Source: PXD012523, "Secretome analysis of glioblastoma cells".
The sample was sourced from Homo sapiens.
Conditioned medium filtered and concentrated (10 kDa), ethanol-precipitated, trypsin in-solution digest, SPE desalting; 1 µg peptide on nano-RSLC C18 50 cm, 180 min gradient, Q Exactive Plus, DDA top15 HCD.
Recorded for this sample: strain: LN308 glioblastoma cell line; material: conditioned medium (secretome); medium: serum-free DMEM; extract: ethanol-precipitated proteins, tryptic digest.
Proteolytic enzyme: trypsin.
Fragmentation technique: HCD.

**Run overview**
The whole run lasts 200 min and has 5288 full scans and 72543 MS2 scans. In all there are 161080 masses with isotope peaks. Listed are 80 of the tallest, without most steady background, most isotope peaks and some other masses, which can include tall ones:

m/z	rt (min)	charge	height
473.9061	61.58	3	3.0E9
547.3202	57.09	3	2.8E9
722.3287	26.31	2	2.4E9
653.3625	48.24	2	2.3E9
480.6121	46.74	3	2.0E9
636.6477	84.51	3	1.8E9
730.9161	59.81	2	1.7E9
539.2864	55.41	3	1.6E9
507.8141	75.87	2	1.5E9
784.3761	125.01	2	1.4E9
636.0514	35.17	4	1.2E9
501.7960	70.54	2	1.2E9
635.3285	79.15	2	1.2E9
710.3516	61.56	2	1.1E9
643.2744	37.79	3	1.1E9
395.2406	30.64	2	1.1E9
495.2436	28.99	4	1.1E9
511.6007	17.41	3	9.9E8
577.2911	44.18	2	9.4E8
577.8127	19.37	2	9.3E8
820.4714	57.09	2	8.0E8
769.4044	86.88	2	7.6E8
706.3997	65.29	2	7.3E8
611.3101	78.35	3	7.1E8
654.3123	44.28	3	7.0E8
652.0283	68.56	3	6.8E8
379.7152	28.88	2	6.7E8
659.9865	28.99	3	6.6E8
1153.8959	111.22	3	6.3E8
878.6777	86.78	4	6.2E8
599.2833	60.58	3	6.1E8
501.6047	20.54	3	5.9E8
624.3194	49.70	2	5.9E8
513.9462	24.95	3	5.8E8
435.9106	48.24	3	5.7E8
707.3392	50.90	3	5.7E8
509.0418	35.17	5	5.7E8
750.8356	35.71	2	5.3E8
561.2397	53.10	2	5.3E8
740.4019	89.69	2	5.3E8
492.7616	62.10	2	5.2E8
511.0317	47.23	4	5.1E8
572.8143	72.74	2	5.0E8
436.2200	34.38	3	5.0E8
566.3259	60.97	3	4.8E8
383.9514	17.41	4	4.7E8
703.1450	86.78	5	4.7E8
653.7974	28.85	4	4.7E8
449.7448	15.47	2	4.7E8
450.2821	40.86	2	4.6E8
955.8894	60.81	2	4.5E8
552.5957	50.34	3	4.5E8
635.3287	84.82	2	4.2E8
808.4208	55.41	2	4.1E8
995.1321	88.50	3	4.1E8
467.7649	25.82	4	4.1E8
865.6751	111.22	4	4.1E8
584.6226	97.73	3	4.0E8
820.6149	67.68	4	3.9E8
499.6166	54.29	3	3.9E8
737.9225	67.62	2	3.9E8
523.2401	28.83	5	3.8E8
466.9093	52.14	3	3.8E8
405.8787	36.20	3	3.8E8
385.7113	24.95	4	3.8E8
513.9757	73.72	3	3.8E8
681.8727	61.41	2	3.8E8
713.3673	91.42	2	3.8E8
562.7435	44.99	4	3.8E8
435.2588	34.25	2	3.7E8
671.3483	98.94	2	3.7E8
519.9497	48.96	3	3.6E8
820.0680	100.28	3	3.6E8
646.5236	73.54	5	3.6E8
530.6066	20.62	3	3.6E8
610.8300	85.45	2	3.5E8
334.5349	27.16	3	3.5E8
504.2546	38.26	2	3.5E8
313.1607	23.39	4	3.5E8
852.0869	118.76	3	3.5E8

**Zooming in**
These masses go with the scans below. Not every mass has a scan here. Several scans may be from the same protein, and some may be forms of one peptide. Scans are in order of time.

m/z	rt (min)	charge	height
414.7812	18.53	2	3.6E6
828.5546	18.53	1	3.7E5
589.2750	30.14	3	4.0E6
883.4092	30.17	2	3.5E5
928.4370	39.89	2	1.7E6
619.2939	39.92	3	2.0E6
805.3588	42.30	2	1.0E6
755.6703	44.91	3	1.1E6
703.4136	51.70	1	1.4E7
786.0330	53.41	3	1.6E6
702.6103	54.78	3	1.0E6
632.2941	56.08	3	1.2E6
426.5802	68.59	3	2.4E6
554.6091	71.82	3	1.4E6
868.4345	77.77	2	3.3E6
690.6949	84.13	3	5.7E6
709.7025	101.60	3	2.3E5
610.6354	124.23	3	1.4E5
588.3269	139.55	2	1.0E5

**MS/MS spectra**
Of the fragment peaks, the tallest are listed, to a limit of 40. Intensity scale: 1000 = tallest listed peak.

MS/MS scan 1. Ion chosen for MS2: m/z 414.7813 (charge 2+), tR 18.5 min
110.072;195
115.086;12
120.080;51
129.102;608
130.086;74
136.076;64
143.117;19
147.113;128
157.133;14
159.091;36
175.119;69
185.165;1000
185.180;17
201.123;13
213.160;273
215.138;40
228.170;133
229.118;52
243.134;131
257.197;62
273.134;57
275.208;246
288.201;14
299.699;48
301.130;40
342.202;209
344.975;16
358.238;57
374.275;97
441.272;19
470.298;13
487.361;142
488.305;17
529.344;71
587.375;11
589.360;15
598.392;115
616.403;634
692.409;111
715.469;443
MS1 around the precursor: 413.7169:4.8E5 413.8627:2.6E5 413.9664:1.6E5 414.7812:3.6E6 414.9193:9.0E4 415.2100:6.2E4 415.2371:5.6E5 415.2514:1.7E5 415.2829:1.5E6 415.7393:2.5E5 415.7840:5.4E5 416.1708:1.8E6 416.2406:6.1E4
Top candidate: VIELVKK
Probability correct: 85%
Not ruled out: IVELVKK (confidence 10%)
Source protein: Myb-related protein B (MYBL2, P10244)
Fragment matches for the first candidate:
147.113	y1
275.208	y2
374.275	y3
487.361	y4
616.403	y5
213.160	b2
342.202	b3
129.102	y1-H2O
130.086	y1-NH3
257.197	y2-H2O
598.392	y5-H2O
299.699	y5-H2O++
185.165	a2
215.138	int IE-CO
228.170	int VK
243.134	int IE
470.298	int ELVK

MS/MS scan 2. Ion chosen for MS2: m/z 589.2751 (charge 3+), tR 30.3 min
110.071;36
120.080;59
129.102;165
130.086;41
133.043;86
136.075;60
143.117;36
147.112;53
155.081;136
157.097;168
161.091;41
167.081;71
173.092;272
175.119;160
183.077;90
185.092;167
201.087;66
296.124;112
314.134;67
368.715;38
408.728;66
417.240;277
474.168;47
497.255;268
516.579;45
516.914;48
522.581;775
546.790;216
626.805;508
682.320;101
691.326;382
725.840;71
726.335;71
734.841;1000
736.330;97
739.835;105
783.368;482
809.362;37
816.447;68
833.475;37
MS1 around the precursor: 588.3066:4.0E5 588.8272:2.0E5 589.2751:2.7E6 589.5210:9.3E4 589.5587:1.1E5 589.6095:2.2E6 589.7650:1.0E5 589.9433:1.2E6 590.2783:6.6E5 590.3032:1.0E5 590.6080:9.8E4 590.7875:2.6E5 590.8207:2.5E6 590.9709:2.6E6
Top candidate: EAPSEC[Carbamidomethyl]VC[Carbamidomethyl]PPGPPGRR
Probability correct: 99%
Source protein: Collagen alpha-1(XXIII) chain (COL23A1, Q86Y22)
Fragment matches:
175.119	y1
368.715	y7++
833.475	y8
417.240	y8++
497.255	y9++
546.790	y10++
626.805	y11++
691.326	y12++
734.841	y13++
783.368	y14++
522.581	y14+++
201.087	b2
816.447	y8-NH3
408.728	y8-NH3++
682.320	y12-H2O++
725.840	y13-H2O++
726.335	y13-NH3++
183.077	b2-H2O
173.092	a2
155.081	int PG
157.097	int PS-CO
167.081	int PS-H2O
185.092	int PS
296.124	int PSE-H2O
314.134	int PSE
474.168	int PSEC[Carbamidomethyl]
133.043	immonium C(cam)

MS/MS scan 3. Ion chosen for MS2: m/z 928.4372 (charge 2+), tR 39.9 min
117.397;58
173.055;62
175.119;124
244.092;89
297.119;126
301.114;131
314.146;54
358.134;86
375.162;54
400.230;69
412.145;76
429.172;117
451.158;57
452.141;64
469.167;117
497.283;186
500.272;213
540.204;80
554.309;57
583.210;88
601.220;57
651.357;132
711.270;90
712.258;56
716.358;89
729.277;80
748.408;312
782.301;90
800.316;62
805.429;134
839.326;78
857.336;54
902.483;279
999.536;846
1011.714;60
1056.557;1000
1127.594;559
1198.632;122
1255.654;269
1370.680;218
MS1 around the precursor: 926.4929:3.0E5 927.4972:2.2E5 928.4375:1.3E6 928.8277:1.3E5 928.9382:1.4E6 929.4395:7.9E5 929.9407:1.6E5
Top candidate: GDQGQDGAAGPPGPPGPPGAR
Probability correct: 99%
Source protein: Collagen alpha-1(XXIII) chain (COL23A1, Q86Y22)
Fragment matches:
175.119	y1
400.230	y4
497.283	y5
554.309	y6
651.357	y7
748.408	y8
805.429	y9
902.483	y10
999.536	y11
500.272	y11++
1056.557	y12
1127.594	y13
1198.632	y14
1255.654	y15
1370.680	y16
173.055	b2
301.114	b3
358.134	b4
601.220	b6
729.277	b8
800.316	b9
857.336	b10
469.167	b5-NH3
583.210	b6-H2O
711.270	b8-H2O
712.258	b8-NH3
782.301	b9-H2O
839.326	b10-H2O
244.092	int DQ
314.146	int QGQ
429.172	int DQGQ

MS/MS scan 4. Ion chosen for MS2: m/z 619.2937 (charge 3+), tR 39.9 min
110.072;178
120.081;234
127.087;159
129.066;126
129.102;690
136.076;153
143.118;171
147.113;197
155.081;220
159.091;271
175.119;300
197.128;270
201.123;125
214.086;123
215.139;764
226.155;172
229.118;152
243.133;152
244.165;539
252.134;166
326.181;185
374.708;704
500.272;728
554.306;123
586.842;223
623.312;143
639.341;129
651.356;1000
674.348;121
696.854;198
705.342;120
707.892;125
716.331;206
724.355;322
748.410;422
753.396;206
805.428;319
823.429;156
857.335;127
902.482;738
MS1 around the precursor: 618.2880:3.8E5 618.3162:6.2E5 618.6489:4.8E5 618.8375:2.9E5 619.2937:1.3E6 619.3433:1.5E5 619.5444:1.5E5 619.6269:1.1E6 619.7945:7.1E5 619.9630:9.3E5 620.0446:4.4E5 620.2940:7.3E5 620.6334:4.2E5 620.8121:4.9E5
The same neutral mass as scan 3, at another charge and at about the same time. Recurring here: that scan's b10, y1, y6, y7, y8, y9, y10 and y11++.
Top candidate: GDQGQDGAAGPPGPPGPPGAR
Probability correct: 90%
Source protein: Collagen alpha-1(XXIII) chain (COL23A1, Q86Y22)
Fragment matches:
175.119	y1
554.306	y6
651.356	y7
326.181	y7++
748.410	y8
374.708	y8++
805.428	y9
902.482	y10
500.272	y11++
857.335	b10
127.087	int GP-CO
129.066	int GA
155.081	int GP
252.134	int GPP

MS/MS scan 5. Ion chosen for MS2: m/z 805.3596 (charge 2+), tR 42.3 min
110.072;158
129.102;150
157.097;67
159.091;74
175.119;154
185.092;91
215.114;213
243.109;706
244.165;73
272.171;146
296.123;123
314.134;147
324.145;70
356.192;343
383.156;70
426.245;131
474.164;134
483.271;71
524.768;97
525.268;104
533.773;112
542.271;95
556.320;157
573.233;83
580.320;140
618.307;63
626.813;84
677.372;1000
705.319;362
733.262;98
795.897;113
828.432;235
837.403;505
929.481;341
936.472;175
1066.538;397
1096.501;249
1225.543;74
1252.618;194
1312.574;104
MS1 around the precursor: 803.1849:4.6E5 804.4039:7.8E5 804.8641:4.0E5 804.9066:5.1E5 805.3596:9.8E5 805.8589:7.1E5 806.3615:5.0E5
Relative to scan 2, this peptide measures about 156.10 Da lighter. The peaks in common include that scan's y1. Shifted by that mass, divided by the ion's charge: that scan's y8 to 677.372 (y7 here), y14++ to 705.319 (y13++ here).
Top candidate: EAPSEC[Carbamidomethyl]VC[Carbamidomethyl]PPGPPGR
Probability correct: 99%
Source protein: Collagen alpha-1(XXIII) chain (COL23A1, Q86Y22)
Fragment matches:
175.119	y1
426.245	y4
483.271	y5
580.320	y6
677.372	y7
837.403	y8
936.472	y9
1096.501	y10
1225.543	y11
1312.574	y12
705.319	y13++
215.114	y2-NH3
157.097	int PS-CO
185.092	int PS
296.123	int PSE-H2O
314.134	int PSE
474.164	int PSEC[Carbamidomethyl]
573.233	int PSEC[Carbamidomethyl]V
733.262	int PSEC[Carbamidomethyl]VC[Carbamidomethyl]

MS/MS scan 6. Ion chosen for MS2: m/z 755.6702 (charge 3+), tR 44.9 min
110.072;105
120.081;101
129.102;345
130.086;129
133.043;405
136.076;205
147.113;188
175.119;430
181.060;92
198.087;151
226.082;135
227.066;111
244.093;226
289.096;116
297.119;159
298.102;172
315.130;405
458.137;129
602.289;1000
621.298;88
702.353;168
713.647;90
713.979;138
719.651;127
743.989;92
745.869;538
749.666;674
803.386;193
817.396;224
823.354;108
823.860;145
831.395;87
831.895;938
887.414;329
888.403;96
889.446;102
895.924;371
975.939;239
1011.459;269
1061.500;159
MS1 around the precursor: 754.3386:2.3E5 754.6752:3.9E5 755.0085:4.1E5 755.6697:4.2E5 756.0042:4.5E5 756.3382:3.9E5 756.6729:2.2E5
Top candidate: QDAC[Carbamidomethyl]QGDSGGVFAVRDPNTDR
Probability correct: 90%
Source protein: Complement C1r subcomponent (C1R, P00736)
Fragment matches:
175.119	y1
602.289	y5
702.353	y13++
745.869	y14++
803.386	y15++
831.895	y16++
895.924	y17++
975.939	y18++
1011.459	y19++
244.093	b2
315.130	b3
887.414	y17-NH3++
226.082	b2-H2O
227.066	b2-NH3
297.119	b3-H2O
298.102	b3-NH3
458.137	b4-NH3
823.354	b16-H2O++
749.666	parent-H2O+++
289.096	int C[Carbamidomethyl]Q
120.081	immonium F
133.043	immonium C(cam)
823.860	b16-H2O++ 13C

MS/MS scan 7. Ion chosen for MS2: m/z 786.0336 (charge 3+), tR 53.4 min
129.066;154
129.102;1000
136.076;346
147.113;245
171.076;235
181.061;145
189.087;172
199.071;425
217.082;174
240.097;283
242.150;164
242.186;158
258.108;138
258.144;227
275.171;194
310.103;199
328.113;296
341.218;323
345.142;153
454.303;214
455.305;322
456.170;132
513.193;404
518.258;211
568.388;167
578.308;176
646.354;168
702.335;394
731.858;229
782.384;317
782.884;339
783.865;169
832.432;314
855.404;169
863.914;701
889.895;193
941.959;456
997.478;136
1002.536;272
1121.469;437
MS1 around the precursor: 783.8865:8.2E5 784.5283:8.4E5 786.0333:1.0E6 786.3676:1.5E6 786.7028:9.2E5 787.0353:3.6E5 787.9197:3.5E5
Top candidate: ESEQGVYTC[Carbamidomethyl]TAQGIWKNEQK
Probability correct: 99%
Source protein: Complement C1r subcomponent (C1R, P00736)
Fragment matches:
147.113	y1
275.171	y2
518.258	y4
646.354	y5
832.432	y6
1002.536	y8
731.858	y12++
782.384	y13++
863.914	y14++
941.959	y16++
217.082	b2
129.102	y1-H2O
258.144	y2-NH3
855.404	y14-NH3++
997.478	y17-NH3++
199.071	b2-H2O
328.113	b3-H2O
456.170	b4-H2O
513.193	b5-H2O
189.087	a2
240.097	int EQ-H2O
258.108	int EQ
345.142	int SEQ
136.076	immonium Y
782.884	y13++ 13C

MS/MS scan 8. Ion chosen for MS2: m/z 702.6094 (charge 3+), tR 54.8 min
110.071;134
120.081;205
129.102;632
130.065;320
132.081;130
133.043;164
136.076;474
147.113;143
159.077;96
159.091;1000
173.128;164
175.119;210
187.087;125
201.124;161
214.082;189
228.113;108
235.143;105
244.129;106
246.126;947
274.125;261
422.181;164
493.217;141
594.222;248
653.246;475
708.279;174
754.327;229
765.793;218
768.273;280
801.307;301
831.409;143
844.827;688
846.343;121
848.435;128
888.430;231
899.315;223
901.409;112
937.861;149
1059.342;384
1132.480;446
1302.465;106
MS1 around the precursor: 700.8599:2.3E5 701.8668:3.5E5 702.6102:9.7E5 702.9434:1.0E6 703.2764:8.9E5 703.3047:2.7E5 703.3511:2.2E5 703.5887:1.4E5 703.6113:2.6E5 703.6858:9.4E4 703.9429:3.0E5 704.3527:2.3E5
Top candidate: GSSWSADLDKC[Carbamidomethyl]MDC[Carbamidomethyl]ASC[Carbamidomethyl]R
Probability correct: 99%
Source protein: Tumor necrosis factor receptor superfamily member 12A (TNFRSF12A, Q9NP84)
Fragment matches:
175.119	y1
422.181	y3
493.217	y4
653.246	y5
768.273	y6
899.315	y7
1059.342	y8
594.222	y9++
1302.465	y10
708.279	y11++
765.793	y12++
801.307	y13++
844.827	y14++
937.861	y15++
214.082	b3-H2O
159.077	int SA
244.129	int DK
133.043	immonium C(cam)
159.091	immonium W

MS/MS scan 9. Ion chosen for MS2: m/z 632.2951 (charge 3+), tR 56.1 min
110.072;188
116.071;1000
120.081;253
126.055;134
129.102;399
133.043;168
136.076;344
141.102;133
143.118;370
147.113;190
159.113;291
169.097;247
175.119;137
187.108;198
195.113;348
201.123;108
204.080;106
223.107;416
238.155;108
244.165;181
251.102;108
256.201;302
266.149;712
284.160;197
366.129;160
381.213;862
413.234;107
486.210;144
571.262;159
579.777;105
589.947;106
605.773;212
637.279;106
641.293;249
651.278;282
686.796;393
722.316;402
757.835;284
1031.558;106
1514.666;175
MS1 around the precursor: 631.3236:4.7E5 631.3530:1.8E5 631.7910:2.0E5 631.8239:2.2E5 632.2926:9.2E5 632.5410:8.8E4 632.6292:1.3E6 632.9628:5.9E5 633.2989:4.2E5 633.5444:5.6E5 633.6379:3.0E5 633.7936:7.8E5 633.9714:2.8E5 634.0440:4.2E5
Top candidate: ARPHSDFC[Carbamidomethyl]LGC[Carbamidomethyl]AAAPPAP
Probability correct: 99%
Source protein: Tumor necrosis factor receptor superfamily member 12A (TNFRSF12A, Q9NP84)
Fragment matches:
116.071	y1
187.108	y2
284.160	y3
381.213	y4
486.210	b8++
571.262	b10++
651.278	b11++
686.796	b12++
722.316	b13++
1514.666	b14
757.835	b14++
169.097	y2-H2O
266.149	y3-H2O
195.113	int PP
110.072	immonium H
120.081	immonium F
133.043	immonium C(cam)

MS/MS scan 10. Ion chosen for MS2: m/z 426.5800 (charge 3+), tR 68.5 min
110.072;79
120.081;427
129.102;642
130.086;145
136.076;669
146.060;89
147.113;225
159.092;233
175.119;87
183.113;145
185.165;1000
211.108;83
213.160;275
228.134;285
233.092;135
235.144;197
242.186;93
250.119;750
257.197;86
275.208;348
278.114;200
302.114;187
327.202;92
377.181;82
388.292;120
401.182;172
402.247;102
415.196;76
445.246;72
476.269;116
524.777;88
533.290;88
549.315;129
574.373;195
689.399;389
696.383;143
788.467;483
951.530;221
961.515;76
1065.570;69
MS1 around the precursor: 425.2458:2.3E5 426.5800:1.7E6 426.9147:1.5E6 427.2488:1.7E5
Top candidate: VLNYVDWIKK
Probability correct: 99%
Source protein: Complement C1r subcomponent (C1R, P00736)
Fragment matches:
147.113	y1
275.208	y2
388.292	y3
574.373	y4
689.399	y5
788.467	y6
951.530	y7
476.269	y7++
1065.570	y8
533.290	y8++
213.160	b2
327.202	b3
129.102	y1-H2O
130.086	y1-NH3
257.197	y2-H2O
524.777	y8-NH3++
185.165	a2
228.134	int LN
242.186	int IK
250.119	int NY-CO
278.114	int NY
302.114	int DW
377.181	int NYV
401.182	int VDW
415.196	int DWI
136.076	immonium Y
159.092	immonium W

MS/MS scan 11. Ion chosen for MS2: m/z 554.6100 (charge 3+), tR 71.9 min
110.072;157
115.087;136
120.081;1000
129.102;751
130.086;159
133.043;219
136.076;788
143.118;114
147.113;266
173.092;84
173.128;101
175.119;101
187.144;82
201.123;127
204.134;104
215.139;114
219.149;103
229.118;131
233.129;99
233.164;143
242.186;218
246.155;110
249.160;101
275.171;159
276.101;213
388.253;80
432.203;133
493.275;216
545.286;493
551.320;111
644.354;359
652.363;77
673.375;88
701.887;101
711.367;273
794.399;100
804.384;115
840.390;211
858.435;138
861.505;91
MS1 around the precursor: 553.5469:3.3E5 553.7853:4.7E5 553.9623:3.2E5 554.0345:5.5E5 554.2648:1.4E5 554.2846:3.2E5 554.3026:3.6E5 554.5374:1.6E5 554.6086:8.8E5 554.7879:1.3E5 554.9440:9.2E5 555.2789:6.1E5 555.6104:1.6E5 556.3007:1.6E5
Top candidate: KPQELDFC[Carbamidomethyl]VLRPC[Carbamidomethyl]
Probability correct: 99%
Source protein: A disintegrin and metalloproteinase with thrombospondin motifs 15 (ADAMTS15, Q8TE58)
Fragment matches:
276.101	y2
432.203	y3
545.286	y4
644.354	y5
804.384	y6
711.367	b6
858.435	b7
233.129	b4-H2O++
120.081	immonium F
133.043	immonium C(cam)

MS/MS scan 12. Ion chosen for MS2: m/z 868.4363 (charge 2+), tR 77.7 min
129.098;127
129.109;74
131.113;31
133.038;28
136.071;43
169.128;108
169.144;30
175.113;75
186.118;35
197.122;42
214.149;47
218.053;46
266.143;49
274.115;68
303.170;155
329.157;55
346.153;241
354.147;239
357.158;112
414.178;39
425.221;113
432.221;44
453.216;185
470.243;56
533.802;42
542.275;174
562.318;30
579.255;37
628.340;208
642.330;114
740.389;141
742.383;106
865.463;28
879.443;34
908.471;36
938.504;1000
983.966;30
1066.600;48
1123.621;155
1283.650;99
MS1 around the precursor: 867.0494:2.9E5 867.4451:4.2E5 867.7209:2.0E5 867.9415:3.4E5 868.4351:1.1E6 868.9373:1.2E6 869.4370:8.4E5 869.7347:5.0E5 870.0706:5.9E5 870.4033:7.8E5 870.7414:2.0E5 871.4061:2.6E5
Top candidate: C[Pyro-carbamidomethyl]LPVC[Carbamidomethyl]GKPVNPVEQR
Probability correct: 75%
Not ruled out: something else (confidence 25%)
Source protein: Complement C1r subcomponent (C1R, P00736), if the peptide is right
Fragment matches:
432.221	y3
628.340	y5
742.383	y6
938.504	y8
1066.600	y9
533.802	y9++
1123.621	y10
562.318	y10++
1283.650	y11
642.330	y11++
740.389	y13++
354.147	b3
453.216	b4
425.221	a4
346.153	int C[Carbamidomethyl]GK
357.158	int PVC[Carbamidomethyl]
414.178	int PVC[Carbamidomethyl]G
470.243	int LPVC[Carbamidomethyl]
542.275	int PVC[Carbamidomethyl]GK

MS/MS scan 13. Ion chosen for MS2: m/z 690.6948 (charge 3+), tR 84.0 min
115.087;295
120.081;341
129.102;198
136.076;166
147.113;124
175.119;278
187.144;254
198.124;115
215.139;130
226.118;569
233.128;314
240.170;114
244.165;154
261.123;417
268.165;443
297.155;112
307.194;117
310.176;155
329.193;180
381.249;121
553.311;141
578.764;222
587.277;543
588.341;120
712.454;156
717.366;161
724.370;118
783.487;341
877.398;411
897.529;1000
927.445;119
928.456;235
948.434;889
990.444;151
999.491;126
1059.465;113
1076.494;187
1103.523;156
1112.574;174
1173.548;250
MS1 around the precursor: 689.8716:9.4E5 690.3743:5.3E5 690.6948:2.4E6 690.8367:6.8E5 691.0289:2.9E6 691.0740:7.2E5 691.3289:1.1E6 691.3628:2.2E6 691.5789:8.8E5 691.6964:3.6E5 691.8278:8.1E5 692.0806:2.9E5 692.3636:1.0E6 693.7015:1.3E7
Top candidate: FVRLPVANPQAC[Carbamidomethyl]ENWLR
Probability correct: 99%
Source protein: Complement C1r subcomponent (C1R, P00736)
Fragment matches:
175.119	y1
717.366	y5
877.398	y6
948.434	y7
1076.494	y8
1173.548	y9
587.277	y9++
307.194	b5++
712.454	b6
783.487	b7
897.529	b8
1059.465	y8-NH3
578.764	y9-NH3++
553.311	b10-NH3++
588.341	b11-H2O++
198.124	int PQ-CO
226.118	int PQ
268.165	int PVA
297.155	int PQA
381.249	int LPVA
120.081	immonium F

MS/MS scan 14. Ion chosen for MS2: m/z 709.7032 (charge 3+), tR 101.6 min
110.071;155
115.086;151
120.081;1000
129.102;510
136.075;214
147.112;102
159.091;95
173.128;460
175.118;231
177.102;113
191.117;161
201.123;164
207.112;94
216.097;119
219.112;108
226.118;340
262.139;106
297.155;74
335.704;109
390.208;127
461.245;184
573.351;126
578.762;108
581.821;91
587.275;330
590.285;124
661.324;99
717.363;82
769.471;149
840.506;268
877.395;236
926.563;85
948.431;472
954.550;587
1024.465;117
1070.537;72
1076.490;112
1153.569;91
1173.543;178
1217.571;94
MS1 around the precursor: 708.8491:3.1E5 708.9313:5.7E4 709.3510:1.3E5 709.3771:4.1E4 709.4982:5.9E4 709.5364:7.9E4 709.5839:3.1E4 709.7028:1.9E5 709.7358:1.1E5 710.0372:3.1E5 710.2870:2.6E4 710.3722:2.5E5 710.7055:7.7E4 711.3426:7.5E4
Against scan 13, this peptide measures about 57.03 Da heavier. Shared peaks include that scan's y1, y5, y6, y7, y8, y9 and y9++. Moved by the same mass, divided by the ion's charge: scan 13's b5++ to 335.704, b6 to 769.471, b7 to 840.506, b8 to 954.550.
Top candidate: [Carbamidomethyl]-FVRLPVANPQAC[Carbamidomethyl]ENWLR
Probability correct: 55%
Not ruled out: something else (confidence 45%)
Source protein: Complement C1r subcomponent (C1R, P00736), if the peptide is right
Fragment matches:
175.118	y1
717.363	y5
877.395	y6
948.431	y7
1076.490	y8
1173.543	y9
587.275	y9++
573.351	b4
335.704	b5++
769.471	b6
840.506	b7
954.550	b8
578.762	y9-NH3++
581.821	b10-NH3++
177.102	a1
226.118	int PQ
297.155	int PQA
120.081	immonium F
159.091	immonium W

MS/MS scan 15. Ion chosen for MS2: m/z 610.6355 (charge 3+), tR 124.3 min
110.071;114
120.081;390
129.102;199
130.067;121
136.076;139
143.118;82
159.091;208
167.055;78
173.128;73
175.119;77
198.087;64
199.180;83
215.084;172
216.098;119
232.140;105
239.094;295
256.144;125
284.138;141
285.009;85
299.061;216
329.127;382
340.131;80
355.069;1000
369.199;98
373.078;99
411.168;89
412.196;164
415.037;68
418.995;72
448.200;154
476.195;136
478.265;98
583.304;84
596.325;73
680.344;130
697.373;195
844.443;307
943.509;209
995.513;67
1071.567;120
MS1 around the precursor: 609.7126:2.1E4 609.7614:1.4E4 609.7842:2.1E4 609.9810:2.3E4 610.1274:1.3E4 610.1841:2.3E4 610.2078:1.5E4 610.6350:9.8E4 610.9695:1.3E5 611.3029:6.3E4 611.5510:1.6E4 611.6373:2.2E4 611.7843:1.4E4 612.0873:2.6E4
Top candidate: [Delta:H(2)C(2)]-MGNFPWQVFTNIHGR
Probability correct: 90%
Source protein: Complement C1r subcomponent (C1R, P00736)
Fragment matches:
175.119	y1
232.140	y2
369.199	y3
596.325	y5
697.373	y6
844.443	y7
943.509	y8
1071.567	y9
215.084	b2
329.127	b3
476.195	b4
680.344	y6-NH3
130.067	a1
448.200	a4
198.087	int TN-H2O
216.098	int TN
256.144	int PW-CO
284.138	int PW
412.196	int PWQ
110.071	immonium H
120.081	immonium F
159.091	immonium W

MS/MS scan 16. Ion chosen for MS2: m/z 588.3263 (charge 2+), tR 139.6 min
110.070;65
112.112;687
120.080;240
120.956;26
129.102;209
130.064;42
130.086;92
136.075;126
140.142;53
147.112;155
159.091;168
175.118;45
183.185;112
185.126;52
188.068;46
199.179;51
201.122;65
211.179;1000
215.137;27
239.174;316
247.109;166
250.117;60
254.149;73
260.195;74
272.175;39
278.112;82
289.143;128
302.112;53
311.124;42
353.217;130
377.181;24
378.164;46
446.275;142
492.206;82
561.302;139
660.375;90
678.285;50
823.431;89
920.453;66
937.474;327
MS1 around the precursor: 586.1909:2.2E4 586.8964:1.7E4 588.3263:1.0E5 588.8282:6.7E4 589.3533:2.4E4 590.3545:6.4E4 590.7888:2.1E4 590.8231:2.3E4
Top candidate: [Delta:H(2)C(2)]-VLNYVDWIK
Probability correct: 85%
Not ruled out: something else (confidence 15%)
Source protein: Complement C1r subcomponent (C1R, P00736)
Fragment matches:
147.112	y1
260.195	y2
446.275	y3
561.302	y4
660.375	y5
823.431	y6
937.474	y7
239.174	b2
353.217	b3
129.102	y1-H2O
130.086	y1-NH3
920.453	y7-NH3
211.179	a2
250.117	int NY-CO
278.112	int NY
302.112	int DW
377.181	int NYV
378.164	int YVD
492.206	int NYVD
136.075	immonium Y
159.091	immonium W

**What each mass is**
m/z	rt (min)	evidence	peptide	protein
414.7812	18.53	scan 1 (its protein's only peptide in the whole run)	VIELVKK	MYBL2 (rests on one peptide)
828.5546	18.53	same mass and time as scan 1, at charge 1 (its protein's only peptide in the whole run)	VIELVKK	MYBL2 (rests on one peptide)
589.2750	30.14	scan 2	EAPSEC[Carbamidomethyl]VC[Carbamidomethyl]PPGPPGRR	COL23A1
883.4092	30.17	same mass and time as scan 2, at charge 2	EAPSEC[Carbamidomethyl]VC[Carbamidomethyl]PPGPPGRR	COL23A1
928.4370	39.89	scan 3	GDQGQDGAAGPPGPPGPPGAR	COL23A1
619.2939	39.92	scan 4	GDQGQDGAAGPPGPPGPPGAR	COL23A1
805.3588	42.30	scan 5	EAPSEC[Carbamidomethyl]VC[Carbamidomethyl]PPGPPGR	COL23A1
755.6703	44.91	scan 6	QDAC[Carbamidomethyl]QGDSGGVFAVRDPNTDR	C1R
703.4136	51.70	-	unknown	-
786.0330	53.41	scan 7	ESEQGVYTC[Carbamidomethyl]TAQGIWKNEQK	C1R
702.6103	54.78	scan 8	GSSWSADLDKC[Carbamidomethyl]MDC[Carbamidomethyl]ASC[Carbamidomethyl]R	TNFRSF12A
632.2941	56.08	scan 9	ARPHSDFC[Carbamidomethyl]LGC[Carbamidomethyl]AAAPPAP	TNFRSF12A
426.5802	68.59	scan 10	VLNYVDWIKK	C1R
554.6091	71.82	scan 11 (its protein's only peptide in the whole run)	KPQELDFC[Carbamidomethyl]VLRPC[Carbamidomethyl]	ADAMTS15 (rests on one peptide)
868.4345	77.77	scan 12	C[Pyro-carbamidomethyl]LPVC[Carbamidomethyl]GKPVNPVEQR (uncertain)	C1R, if the peptide is right
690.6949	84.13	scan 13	FVRLPVANPQAC[Carbamidomethyl]ENWLR	C1R
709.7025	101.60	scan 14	[Carbamidomethyl]-FVRLPVANPQAC[Carbamidomethyl]ENWLR (uncertain)	C1R, if the peptide is right
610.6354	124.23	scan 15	[Delta:H(2)C(2)]-MGNFPWQVFTNIHGR	C1R
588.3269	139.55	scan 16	[Delta:H(2)C(2)]-VLNYVDWIK	C1R

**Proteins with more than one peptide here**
- Scans 2, 3, 4 and 5: 3 peptides of Collagen alpha-1(XXIII) chain (COL23A1, Q86Y22). These scans cover residues 111-126 and 175-195 of its 540 residues.
- Scans 6, 7, 10, 13, 15 and 16: 6 peptides of Complement C1r subcomponent (C1R, P00736). These scans cover residues 421-440, 472-486, 609-625, 647-667 and 690-699 of its 705 residues. Scans 12 and 14 may belong here too.
- Scans 8 and 9: 2 peptides of Tumor necrosis factor receptor superfamily member 12A (TNFRSF12A, Q9NP84). These scans cover residues 39-74 of its 129 residues.